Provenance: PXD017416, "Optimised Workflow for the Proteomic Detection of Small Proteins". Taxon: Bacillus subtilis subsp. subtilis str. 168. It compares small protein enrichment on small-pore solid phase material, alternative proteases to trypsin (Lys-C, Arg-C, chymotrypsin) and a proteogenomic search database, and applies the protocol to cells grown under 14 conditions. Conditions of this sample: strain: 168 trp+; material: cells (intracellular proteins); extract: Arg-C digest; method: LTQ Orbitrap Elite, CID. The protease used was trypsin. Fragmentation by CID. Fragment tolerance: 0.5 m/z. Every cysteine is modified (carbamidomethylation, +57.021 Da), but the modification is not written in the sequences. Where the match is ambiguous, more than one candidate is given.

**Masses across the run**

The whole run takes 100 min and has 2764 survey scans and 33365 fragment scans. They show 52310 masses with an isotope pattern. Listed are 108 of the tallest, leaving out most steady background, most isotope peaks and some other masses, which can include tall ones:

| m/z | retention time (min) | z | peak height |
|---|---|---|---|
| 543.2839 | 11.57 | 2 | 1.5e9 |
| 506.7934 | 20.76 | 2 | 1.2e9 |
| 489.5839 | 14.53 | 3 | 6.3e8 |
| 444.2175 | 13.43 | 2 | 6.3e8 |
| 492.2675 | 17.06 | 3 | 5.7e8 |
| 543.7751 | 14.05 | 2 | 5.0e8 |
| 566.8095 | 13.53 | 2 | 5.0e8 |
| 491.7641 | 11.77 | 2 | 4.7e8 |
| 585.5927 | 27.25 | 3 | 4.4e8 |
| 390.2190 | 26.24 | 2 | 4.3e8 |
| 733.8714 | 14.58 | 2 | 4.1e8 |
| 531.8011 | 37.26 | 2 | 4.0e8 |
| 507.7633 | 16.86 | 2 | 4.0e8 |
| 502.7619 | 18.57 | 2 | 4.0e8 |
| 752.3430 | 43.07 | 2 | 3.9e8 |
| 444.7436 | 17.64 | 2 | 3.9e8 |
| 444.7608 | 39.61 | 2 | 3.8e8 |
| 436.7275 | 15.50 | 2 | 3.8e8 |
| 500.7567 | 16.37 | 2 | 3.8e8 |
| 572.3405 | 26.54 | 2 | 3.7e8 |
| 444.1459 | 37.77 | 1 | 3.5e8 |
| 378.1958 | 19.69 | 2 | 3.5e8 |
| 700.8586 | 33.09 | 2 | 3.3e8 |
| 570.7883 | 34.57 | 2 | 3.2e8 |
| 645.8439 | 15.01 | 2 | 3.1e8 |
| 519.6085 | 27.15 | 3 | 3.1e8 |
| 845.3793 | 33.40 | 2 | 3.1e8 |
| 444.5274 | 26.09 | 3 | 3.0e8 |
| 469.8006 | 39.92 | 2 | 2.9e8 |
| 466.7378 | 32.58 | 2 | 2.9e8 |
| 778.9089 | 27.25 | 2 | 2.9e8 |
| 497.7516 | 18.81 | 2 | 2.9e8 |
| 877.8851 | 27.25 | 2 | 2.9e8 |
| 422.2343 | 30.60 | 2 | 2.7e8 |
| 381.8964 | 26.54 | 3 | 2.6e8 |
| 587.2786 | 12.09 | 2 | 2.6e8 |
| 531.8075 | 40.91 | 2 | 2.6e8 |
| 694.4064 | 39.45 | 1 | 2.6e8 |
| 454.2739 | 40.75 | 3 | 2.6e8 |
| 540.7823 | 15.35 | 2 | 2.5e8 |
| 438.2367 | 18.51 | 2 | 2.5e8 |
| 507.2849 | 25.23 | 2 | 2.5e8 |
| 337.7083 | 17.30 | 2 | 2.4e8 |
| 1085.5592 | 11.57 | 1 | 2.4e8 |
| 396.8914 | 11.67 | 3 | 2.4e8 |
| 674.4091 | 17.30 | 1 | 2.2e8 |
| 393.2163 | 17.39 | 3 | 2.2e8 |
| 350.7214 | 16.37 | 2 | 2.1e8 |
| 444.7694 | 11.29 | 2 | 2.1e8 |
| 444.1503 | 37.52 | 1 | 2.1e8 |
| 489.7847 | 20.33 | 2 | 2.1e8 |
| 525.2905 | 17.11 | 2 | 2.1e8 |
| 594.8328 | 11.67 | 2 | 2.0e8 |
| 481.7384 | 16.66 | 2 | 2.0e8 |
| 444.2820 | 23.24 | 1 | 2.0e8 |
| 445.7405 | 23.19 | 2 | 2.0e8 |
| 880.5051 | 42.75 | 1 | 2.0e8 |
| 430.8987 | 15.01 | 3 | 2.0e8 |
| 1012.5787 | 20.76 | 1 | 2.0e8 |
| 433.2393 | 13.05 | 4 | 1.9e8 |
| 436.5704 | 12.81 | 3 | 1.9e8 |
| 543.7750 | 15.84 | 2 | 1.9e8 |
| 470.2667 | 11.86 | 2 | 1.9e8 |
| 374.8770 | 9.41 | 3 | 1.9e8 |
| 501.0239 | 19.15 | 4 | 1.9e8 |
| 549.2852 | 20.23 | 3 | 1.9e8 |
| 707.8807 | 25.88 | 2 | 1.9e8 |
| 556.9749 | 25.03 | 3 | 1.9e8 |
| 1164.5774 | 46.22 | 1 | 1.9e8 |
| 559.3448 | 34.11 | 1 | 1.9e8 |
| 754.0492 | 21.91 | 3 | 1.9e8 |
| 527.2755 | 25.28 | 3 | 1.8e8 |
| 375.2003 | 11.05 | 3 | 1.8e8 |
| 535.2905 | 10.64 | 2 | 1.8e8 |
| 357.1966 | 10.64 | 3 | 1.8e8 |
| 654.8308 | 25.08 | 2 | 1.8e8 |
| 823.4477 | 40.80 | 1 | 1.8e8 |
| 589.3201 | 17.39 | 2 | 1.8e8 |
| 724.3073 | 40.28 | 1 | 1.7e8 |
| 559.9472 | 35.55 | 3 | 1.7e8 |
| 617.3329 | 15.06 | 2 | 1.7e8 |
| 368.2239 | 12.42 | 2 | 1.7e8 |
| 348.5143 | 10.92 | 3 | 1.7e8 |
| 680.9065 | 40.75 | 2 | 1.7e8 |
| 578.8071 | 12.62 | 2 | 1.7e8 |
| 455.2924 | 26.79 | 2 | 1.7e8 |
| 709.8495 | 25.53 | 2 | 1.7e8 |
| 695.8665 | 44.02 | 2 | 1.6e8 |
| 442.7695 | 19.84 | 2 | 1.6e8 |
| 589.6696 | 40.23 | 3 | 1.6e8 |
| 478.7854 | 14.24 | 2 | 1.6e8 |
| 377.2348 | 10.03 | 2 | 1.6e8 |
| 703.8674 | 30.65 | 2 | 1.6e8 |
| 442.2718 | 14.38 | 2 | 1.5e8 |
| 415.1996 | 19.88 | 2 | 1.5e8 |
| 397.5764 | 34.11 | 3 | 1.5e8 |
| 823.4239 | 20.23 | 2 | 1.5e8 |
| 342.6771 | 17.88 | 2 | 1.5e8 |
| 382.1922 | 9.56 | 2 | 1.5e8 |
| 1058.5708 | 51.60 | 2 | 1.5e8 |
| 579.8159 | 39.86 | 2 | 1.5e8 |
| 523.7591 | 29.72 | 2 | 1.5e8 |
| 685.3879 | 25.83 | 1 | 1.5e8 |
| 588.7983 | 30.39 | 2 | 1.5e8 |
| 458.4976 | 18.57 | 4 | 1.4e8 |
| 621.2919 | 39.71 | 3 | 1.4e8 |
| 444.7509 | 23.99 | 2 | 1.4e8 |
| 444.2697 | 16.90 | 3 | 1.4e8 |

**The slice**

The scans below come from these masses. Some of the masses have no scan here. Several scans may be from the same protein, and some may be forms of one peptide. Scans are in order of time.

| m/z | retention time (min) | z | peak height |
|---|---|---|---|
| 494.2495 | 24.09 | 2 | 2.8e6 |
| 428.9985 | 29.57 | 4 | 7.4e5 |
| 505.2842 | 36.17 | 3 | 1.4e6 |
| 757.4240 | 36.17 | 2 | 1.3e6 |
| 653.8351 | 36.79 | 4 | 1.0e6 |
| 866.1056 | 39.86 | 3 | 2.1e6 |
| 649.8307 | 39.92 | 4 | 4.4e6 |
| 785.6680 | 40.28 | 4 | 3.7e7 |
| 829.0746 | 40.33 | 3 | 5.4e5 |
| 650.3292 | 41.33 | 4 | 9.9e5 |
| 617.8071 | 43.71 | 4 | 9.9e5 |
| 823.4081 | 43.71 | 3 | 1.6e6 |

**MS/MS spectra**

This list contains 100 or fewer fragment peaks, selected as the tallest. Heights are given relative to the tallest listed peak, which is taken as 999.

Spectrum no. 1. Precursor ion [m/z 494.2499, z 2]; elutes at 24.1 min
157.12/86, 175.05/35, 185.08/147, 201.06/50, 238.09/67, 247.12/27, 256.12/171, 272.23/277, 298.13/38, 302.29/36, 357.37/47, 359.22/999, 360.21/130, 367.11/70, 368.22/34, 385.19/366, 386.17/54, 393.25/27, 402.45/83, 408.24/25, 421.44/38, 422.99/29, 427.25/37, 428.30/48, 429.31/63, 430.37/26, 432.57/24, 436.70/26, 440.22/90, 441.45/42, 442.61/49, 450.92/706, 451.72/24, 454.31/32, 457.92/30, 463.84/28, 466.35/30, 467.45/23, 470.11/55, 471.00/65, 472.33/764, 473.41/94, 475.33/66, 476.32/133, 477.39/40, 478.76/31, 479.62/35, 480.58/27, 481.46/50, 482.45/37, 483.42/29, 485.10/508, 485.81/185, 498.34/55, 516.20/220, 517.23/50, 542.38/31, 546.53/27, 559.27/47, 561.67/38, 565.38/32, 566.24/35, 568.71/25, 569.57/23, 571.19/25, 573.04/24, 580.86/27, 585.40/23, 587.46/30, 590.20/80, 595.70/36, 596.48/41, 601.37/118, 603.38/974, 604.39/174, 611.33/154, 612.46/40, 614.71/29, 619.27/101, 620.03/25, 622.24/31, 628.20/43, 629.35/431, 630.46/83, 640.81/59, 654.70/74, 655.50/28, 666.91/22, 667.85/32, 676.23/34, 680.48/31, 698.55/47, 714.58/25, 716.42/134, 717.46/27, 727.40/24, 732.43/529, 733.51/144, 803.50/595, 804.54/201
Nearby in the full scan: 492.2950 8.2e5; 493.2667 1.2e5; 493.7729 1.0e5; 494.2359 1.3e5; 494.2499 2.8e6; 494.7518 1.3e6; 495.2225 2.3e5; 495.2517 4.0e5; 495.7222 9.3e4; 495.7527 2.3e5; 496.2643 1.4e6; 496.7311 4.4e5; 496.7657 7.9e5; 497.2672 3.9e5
Top candidate: SPAEMLSPR
Reliability: high
Close rivals: n/a
Protein: Uncharacterized protein YqkB (yqkB, P54565)
Peak assignments: y3+ at 359.22, y5+ at 603.38, y4+ at 472.33, y8++ at 450.92, y7+ at 803.50, y6+ at 732.43, prec-H2O++ at 485.10, b6+ at 629.35, b4+ at 385.19, y2+ at 272.23, b5+ at 516.20, y7+ isotope at 804.54, y5+ isotope at 604.39, b3+ at 256.12, b6-H2O+ at 611.33, b2+ at 185.08, y6+ isotope at 733.51, b7+ at 716.42, y3+ isotope at 360.21, a6+ at 601.37, y4+ isotope at 473.41, a2+ or y1-H2O+ at 157.12, b6+ isotope at 630.46, y7++ at 402.45, b5-H2O+ at 498.34, b4+ isotope at 386.17, b5+ isotope at 517.23, b6-H2O+ isotope at 612.46, y4-H2O+ at 454.31, b7+ isotope at 717.46, y5-H2O+ at 585.40

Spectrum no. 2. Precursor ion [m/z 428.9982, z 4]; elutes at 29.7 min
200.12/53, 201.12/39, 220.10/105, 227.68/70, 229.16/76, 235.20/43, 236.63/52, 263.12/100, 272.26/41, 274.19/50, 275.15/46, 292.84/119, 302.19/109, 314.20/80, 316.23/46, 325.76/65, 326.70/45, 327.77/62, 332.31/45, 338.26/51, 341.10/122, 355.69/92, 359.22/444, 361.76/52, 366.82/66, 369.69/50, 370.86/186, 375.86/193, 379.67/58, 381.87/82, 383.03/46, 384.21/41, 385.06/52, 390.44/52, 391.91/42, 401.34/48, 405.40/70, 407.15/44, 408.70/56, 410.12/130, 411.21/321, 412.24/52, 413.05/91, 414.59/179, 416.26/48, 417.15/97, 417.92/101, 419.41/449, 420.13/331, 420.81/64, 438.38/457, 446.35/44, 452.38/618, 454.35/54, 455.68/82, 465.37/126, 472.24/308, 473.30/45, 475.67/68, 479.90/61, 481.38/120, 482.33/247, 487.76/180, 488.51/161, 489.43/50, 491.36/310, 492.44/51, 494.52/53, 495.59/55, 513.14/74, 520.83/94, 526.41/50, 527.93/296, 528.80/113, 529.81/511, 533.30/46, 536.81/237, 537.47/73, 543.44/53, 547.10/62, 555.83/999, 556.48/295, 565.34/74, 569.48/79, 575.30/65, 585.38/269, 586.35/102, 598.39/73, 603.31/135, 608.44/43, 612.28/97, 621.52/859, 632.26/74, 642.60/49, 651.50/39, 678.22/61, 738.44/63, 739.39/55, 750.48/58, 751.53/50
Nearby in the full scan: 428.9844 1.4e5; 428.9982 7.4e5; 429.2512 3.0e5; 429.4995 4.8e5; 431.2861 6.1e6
Relative to scan 1, the neutral mass is about 725.48 Da heavier. Recurring here: that scan's y2+, y3+, y4+ and y5+.
Top candidate: AKTLALKSPAEMLSPR
Reliability: high
Close rivals: n/a
Protein: Uncharacterized protein YqkB (yqkB, P54565)
Peak assignments: b11++ at 555.83, b12++ at 621.52, b13+++ at 452.38, y3+ at 359.22, b10++ at 491.36, y4+ at 472.24, y5-H2O+ at 585.38, b10-H2O++ at 482.33, y5+ at 603.31, y3-H2O+ at 341.10, y5++ at 302.19, y5-H2O+ isotope at 586.35, b9++ at 455.68, b6+ at 598.39, b2+ at 200.12, y4+ isotope at 473.30, y2+ at 272.26

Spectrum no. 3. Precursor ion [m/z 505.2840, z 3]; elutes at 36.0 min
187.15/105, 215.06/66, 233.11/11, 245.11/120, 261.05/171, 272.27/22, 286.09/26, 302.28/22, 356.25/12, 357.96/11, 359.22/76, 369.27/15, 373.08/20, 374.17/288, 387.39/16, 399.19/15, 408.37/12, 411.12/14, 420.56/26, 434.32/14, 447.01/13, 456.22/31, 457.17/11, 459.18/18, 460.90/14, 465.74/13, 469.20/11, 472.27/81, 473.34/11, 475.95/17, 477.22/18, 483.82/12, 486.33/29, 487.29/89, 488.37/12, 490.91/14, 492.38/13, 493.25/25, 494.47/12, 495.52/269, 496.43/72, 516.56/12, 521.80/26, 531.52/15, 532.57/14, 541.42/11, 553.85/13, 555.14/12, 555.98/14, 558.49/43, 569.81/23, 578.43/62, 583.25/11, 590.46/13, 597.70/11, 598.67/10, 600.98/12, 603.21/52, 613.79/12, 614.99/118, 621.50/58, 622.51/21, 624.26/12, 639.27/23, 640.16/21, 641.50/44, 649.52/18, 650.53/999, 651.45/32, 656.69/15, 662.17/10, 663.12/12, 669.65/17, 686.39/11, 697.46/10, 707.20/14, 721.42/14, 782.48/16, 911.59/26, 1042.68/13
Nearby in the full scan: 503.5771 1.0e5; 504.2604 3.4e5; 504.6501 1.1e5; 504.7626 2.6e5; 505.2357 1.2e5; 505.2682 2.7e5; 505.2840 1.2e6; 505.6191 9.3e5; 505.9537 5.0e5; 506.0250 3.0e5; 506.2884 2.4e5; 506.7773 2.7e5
Relative to scan 2, the neutral mass is about 199.13 Da lighter. Recurring here: that scan's y2+, y3+, y4+, y5+ and y5++. Moved by the same mass, divided by the ion's charge: scan 2's b11++ to 456.22 (b9++ here), b12++ to 521.80 (b10++ here).
Top candidate: TLALKSPAEMLSPR
Reliability: high
Close rivals: n/a
Protein: Uncharacterized protein YqkB (yqkB, P54565)
Peak assignments: y12++ at 650.53, y11++ at 614.99, a2+ at 187.15, y4+ at 472.27, y3+ at 359.22, b2+ at 215.06, b11++ at 578.43, y5+ at 603.21, y12-H2O++ at 641.50, y10++ at 558.49, b9++ at 456.22, b10++ at 521.80, b9+ at 911.59, b3+ at 286.09, y2+ at 272.27, y5++ at 302.28, y4+ isotope at 473.34

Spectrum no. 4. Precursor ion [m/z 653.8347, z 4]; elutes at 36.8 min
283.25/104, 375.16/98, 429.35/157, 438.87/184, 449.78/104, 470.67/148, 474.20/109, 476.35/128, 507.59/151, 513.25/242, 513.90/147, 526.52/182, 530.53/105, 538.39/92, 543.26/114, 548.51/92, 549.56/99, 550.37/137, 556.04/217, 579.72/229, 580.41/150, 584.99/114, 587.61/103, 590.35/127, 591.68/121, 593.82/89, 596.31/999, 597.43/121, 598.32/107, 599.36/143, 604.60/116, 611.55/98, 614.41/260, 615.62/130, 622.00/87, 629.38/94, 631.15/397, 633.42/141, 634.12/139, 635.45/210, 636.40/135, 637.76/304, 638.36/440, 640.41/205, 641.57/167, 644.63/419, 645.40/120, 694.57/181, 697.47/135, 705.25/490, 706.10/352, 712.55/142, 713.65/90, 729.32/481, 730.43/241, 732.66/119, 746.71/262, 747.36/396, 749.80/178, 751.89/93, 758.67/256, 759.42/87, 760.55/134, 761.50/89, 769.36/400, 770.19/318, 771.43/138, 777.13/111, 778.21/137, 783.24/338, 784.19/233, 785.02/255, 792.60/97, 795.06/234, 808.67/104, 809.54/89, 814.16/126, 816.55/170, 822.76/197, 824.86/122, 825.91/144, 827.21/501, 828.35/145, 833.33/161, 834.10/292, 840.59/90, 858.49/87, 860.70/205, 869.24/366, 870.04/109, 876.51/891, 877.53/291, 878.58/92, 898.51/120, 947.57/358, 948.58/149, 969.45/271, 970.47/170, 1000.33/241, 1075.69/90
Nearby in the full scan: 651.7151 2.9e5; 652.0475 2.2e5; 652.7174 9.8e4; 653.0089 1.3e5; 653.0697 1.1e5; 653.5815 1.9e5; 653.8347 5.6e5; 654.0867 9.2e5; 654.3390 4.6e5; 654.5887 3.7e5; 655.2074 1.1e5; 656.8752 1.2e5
Top candidate: M[Oxidation]NIHVTDAAKQALQQAFDANPGKK
Reliability: high
Close rivals: n/a
Protein: Uncharacterized protein YqkB (yqkB, P54565)
Peak assignments: y17+++ or y6-H2O+ at 596.31, y8+ at 876.51, b13++ at 705.25, y7+ at 729.32, b14++ at 769.36, b16++ at 869.24, y9+ at 947.57, y8+ isotope at 877.53, b9+ at 969.45, y6+ at 614.41, y14++ at 758.67, y7+ isotope at 730.43, y13++ at 694.57, b9+ isotope at 970.47, y4+ at 429.35, y9+ isotope at 948.58, b8+ at 898.51, y5+ at 543.26, b8++ at 449.78, b3+ at 375.16

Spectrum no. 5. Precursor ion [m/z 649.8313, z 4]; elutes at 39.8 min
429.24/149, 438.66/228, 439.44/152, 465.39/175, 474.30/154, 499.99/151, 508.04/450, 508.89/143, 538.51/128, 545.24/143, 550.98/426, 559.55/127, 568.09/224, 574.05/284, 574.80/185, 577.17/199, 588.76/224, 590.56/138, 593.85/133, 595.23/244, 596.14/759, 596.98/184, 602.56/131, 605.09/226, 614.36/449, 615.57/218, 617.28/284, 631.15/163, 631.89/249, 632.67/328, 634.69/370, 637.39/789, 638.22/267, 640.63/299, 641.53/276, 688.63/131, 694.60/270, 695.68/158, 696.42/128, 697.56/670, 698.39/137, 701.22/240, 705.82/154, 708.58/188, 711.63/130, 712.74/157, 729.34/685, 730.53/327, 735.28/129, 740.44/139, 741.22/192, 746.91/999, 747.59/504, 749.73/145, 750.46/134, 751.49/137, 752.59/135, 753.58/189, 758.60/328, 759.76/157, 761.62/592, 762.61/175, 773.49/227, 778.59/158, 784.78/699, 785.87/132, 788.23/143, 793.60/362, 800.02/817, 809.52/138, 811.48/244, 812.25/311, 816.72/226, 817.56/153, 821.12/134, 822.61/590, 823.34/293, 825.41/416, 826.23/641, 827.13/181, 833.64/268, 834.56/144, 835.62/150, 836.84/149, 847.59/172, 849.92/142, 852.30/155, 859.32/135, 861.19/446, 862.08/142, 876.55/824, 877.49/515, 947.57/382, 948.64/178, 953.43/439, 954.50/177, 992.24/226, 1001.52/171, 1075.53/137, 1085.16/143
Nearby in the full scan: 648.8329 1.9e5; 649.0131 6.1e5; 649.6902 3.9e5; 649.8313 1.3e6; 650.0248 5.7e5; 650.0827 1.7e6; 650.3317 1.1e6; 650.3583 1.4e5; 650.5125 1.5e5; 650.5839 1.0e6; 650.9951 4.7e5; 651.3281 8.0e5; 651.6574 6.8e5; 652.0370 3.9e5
Against scan 4, the neutral mass is about 16.01 Da lighter. Recurring here: scan 4's y4+, y6+, y7+, y8+, y9+, y13++ and y14++. Shifted by that mass, divided by the ion's charge: that scan's b9+ to 953.43, b13++ to 697.56, b14++ to 761.62, b16++ to 861.19.
Top candidate: MNIHVTDAAKQALQQAFDANPGKK
Reliability: high
Close rivals: n/a
Protein: Uncharacterized protein YqkB (yqkB, P54565)
Peak assignments: y21+++ at 746.91, y8+ at 876.55, y22+++ at 784.78, y7+ at 729.34, b13++ at 697.56, b14++ at 761.62, y15++ or y23+++ at 822.61, y8+ isotope at 877.49, b14+++ at 508.04, y6+ at 614.36, b16++ at 861.19, b9+ at 953.43, b15++ at 825.41, y9+ at 947.57, y18+++ at 634.69, y14++ at 758.60, y7+ isotope at 730.53, y13++ at 694.60, b5+ at 595.23, b18++ at 992.24, y9+ isotope at 948.64, b9+ isotope at 954.50, y19++ at 1001.52, y4+ at 429.24, y10+ at 1075.53, b6+ at 696.42

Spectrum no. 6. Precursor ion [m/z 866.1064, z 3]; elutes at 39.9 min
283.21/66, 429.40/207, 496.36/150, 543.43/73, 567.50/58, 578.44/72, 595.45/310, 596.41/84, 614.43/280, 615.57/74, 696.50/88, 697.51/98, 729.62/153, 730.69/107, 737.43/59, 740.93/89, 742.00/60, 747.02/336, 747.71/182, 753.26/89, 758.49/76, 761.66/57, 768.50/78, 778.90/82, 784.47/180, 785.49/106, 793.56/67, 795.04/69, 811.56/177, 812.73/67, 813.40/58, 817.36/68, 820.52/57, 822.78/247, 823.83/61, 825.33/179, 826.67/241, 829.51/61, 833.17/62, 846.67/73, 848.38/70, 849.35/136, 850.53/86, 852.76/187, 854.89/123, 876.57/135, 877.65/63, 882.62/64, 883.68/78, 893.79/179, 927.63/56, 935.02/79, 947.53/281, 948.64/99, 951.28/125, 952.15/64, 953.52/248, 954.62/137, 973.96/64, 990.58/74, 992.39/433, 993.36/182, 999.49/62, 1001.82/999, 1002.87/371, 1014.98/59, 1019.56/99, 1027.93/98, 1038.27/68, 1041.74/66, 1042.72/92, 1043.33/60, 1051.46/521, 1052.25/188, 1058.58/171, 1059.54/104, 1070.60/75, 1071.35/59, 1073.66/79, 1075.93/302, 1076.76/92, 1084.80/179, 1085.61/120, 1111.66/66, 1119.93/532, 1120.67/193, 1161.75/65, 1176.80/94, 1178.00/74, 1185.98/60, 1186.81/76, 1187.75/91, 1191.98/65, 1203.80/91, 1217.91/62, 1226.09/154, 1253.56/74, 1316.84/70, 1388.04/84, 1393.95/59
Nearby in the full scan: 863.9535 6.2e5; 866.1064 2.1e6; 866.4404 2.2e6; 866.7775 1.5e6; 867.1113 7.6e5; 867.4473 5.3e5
The same neutral mass as scan 5, in a different charge state and at about the same time. The peaks in common include that scan's y4+, y6+, y7+, y8+, y9+, y14++, y19++ and y21+++.
Top candidate: MNIHVTDAAKQALQQAFDANPGKK
Reliability: high
Close rivals: n/a
Protein: Uncharacterized protein YqkB (yqkB, P54565)
Peak assignments: y19++ at 1001.82, y21++ at 1119.93, y20++ at 1051.46, b18++ at 992.39, y21+++ at 747.02, b5+ at 595.45, y9+ at 947.53, y6+ at 614.43, b9+ at 953.52, y15++ or y23+++ at 822.78, y4+ at 429.40, b20++ at 1084.80, y17++ at 893.79, b7+ at 811.56, y10-NH3+ at 1058.58, b23++ at 1226.09, y7+ at 729.62, b4+ at 496.36, b9+ isotope at 954.62, y8+ at 876.57, y18++ at 951.28, y10-NH3+ isotope at 1059.54, y9+ isotope at 948.64, b19++ at 1027.93, b13++ at 697.51, y11+ at 1203.80, b6+ at 696.50, y14++ at 758.49, y6+ isotope at 615.57, y5+ at 543.43, b5-NH3+ at 578.44, y12+ at 1316.84, b7+ isotope at 812.73, b7-H2O+ at 793.56, b22++ at 1161.75, b8+ at 882.62, y8+ isotope at 877.65, b13+ at 1393.95, b14++ at 761.66

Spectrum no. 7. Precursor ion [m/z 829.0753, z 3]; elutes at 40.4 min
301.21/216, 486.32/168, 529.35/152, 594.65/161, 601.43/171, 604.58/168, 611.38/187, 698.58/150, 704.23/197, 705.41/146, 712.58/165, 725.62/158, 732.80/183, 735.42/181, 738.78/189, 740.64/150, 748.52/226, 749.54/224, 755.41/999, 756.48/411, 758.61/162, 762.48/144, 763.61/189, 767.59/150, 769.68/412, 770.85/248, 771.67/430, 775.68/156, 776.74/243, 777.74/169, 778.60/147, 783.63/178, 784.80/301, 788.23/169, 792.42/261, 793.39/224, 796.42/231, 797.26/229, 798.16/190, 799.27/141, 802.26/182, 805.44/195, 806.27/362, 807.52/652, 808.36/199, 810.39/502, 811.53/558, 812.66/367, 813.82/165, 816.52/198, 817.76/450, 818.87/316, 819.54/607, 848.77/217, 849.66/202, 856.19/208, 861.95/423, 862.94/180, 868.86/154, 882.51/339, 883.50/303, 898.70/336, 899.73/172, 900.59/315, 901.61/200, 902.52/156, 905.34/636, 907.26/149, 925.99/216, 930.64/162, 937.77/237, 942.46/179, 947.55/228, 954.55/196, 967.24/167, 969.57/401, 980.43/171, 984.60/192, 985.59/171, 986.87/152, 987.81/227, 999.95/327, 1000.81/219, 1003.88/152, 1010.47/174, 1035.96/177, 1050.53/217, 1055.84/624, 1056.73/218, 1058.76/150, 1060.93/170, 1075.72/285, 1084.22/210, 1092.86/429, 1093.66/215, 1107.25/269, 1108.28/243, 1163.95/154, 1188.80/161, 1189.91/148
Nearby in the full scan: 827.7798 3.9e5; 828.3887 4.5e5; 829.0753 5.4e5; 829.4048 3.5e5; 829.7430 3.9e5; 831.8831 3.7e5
Top candidate: M[Oxidation]NIHVTDAAKQALQQAFDANPGK picked at isotope +1
Reliability: high
Close rivals: n/a
Protein: Uncharacterized protein YqkB (yqkB, P54565)
Peak assignments: y20++ at 1055.84, y8+ at 819.54, b20++ at 1092.86, b14++ at 769.68, b9+ at 969.57, b8+ at 898.70, b18++ at 999.95, y10+ at 1075.72, y18++ at 937.77, y9+ at 947.55, y7+ at 748.52, b5+ at 611.38, b19++ at 1035.96, b8+ isotope at 899.73, y6+ at 601.43, y5+ at 486.32, b6+ at 712.58, y14++ at 758.61, y11+ at 1188.80, y11+ isotope at 1189.91

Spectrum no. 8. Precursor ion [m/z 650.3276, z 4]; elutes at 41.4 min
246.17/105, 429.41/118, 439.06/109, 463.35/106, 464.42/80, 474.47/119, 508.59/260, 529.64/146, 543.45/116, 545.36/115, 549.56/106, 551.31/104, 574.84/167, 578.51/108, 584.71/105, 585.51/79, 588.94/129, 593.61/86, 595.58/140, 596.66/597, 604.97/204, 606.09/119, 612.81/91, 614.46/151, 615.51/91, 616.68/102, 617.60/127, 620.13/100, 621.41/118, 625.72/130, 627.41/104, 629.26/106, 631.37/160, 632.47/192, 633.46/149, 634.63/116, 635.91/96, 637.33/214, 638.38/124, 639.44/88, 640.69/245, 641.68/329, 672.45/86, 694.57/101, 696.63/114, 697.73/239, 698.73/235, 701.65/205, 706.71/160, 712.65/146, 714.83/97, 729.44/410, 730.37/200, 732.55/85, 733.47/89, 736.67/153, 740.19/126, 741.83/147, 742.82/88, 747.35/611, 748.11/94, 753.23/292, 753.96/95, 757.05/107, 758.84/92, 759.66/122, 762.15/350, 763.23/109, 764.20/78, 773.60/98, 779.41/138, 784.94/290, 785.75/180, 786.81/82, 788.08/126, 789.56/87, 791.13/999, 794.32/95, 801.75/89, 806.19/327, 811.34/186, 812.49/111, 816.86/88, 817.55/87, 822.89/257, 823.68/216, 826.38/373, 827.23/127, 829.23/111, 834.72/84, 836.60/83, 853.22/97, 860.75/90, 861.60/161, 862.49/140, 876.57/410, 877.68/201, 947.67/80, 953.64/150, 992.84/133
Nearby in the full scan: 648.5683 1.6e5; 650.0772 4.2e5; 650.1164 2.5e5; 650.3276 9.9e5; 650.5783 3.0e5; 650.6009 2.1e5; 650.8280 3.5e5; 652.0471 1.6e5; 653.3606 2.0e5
Top candidate: MNIHVTDAAKQALQ[Deamidated]QAFDANPGKK picked at isotope +1
Reliability: low
Close rivals: MNIHVTDAAKQALQQ[Deamidated]AFDANPGKK picked at isotope +1 (very low); MNIHVTDAAKQ[Deamidated]ALQ[Deamidated]QAFDANPGKK (very low); MNIHVTDAAKQ[Deamidated]ALQQ[Deamidated]AFDANPGKK (very low)
Protein: Uncharacterized protein YqkB (yqkB, P54565), if the peptide is right
Peak assignments (top candidate): y21+++ at 747.35, y17+++ at 596.66, y7+ at 729.44, y8+ at 876.57, b15++ at 826.38, b14++ at 762.15, y8+ isotope at 877.68, y7+ isotope at 730.37, b7+ at 811.34, b16++ at 861.60, y6+ at 614.46, b9+ at 953.64, y4+ at 429.41, y5+ at 543.45, b7+ isotope at 812.49, b2+ at 246.17, y9+ at 947.67

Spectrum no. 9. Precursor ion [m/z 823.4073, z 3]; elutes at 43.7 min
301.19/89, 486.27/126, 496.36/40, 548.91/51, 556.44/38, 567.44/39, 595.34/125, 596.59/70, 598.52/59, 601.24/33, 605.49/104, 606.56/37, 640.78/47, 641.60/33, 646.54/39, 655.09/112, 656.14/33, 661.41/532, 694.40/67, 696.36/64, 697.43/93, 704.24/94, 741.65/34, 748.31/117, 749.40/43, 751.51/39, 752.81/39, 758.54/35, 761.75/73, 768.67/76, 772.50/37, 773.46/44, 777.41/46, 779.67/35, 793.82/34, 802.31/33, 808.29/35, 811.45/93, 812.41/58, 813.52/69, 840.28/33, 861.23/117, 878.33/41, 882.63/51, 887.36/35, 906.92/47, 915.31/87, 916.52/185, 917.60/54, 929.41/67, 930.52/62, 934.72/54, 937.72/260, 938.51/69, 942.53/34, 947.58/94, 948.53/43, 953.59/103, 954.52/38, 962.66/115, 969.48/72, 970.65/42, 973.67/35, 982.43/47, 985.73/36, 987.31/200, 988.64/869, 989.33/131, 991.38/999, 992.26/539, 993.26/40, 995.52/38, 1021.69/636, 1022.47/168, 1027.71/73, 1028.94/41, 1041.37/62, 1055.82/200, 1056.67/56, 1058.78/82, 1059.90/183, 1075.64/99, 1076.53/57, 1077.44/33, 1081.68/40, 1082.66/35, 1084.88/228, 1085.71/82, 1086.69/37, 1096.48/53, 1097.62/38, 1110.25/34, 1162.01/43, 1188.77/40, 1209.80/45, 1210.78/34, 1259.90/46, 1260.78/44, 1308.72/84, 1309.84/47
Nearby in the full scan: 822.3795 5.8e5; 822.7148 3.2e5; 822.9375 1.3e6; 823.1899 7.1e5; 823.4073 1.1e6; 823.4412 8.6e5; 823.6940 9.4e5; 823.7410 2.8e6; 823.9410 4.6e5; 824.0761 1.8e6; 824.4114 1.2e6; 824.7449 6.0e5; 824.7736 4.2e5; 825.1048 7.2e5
Compared with scan 5, the neutral mass is about 128.10 Da lighter. Shared peaks include scan 5's b5+, b6+, b9+, b13++ and b16++. Shifted by that mass: that scan's y4+ to 301.19 (y3+ here), y6+ to 486.27 (y5+ here), y7+ to 601.24 (y6+ here), y8+ to 748.31 (y7+ here), y10+ to 947.58 (y9+ here).
Top candidate: MNIHVTDAAKQALQQAFDANPGK
Reliability: high
Close rivals: n/a
Protein: Uncharacterized protein YqkB (yqkB, P54565)
Peak assignments: y18++ at 937.72, b20++ at 1084.88, y19++ at 987.31, y20++ at 1055.82, y5+ at 486.27, b5+ at 595.34, y7+ at 748.31, b16++ at 861.23, b11++ at 605.49, b9+ at 953.59, y10+ at 1075.64, y9+ at 947.58, y20+++ at 704.24, b7+ at 811.45, b13++ at 697.43, y3+ at 301.19, b6+ at 696.36, b7+ isotope at 812.41, y10+ isotope at 1076.53, b8+ at 882.63, b11+ at 1209.80, y7+ isotope at 749.40, y9+ isotope at 948.53, y11+ at 1188.77, b4+ at 496.36, b10+ at 1081.68, b9+ isotope at 954.52, y14++ at 758.54, b11+ isotope at 1210.78, y6+ at 601.24

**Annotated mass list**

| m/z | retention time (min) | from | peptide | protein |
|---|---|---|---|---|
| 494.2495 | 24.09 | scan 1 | SPAEMLSPR | yqkB |
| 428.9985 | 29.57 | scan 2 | AKTLALKSPAEMLSPR | yqkB |
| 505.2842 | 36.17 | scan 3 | TLALKSPAEMLSPR | yqkB |
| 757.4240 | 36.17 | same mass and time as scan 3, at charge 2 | TLALKSPAEMLSPR | yqkB |
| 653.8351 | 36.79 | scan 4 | M[Oxidation]NIHVTDAAKQALQQAFDANPGKK | yqkB |
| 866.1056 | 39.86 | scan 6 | MNIHVTDAAKQALQQAFDANPGKK | yqkB |
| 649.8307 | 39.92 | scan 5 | MNIHVTDAAKQALQQAFDANPGKK | yqkB |
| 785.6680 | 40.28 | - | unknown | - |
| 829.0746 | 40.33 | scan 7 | M[Oxidation]NIHVTDAAKQALQQAFDANPGK picked at isotope +1 | yqkB |
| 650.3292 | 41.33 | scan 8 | MNIHVTDAAKQALQ[Deamidated]QAFDANPGKK picked at isotope +1 (only a guess) | yqkB, if the peptide is right |
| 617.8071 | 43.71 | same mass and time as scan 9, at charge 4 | MNIHVTDAAKQALQQAFDANPGK | yqkB |
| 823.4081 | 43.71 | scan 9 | MNIHVTDAAKQALQQAFDANPGK | yqkB |

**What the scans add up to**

- Scans 1, 2, 3, 4, 5, 6, 7 and 9: 5 peptides of Uncharacterized protein YqkB (yqkB, P54565). These scans cover residues 1-24 and 86-101 of its 107 residues. Scan 8 may belong here too.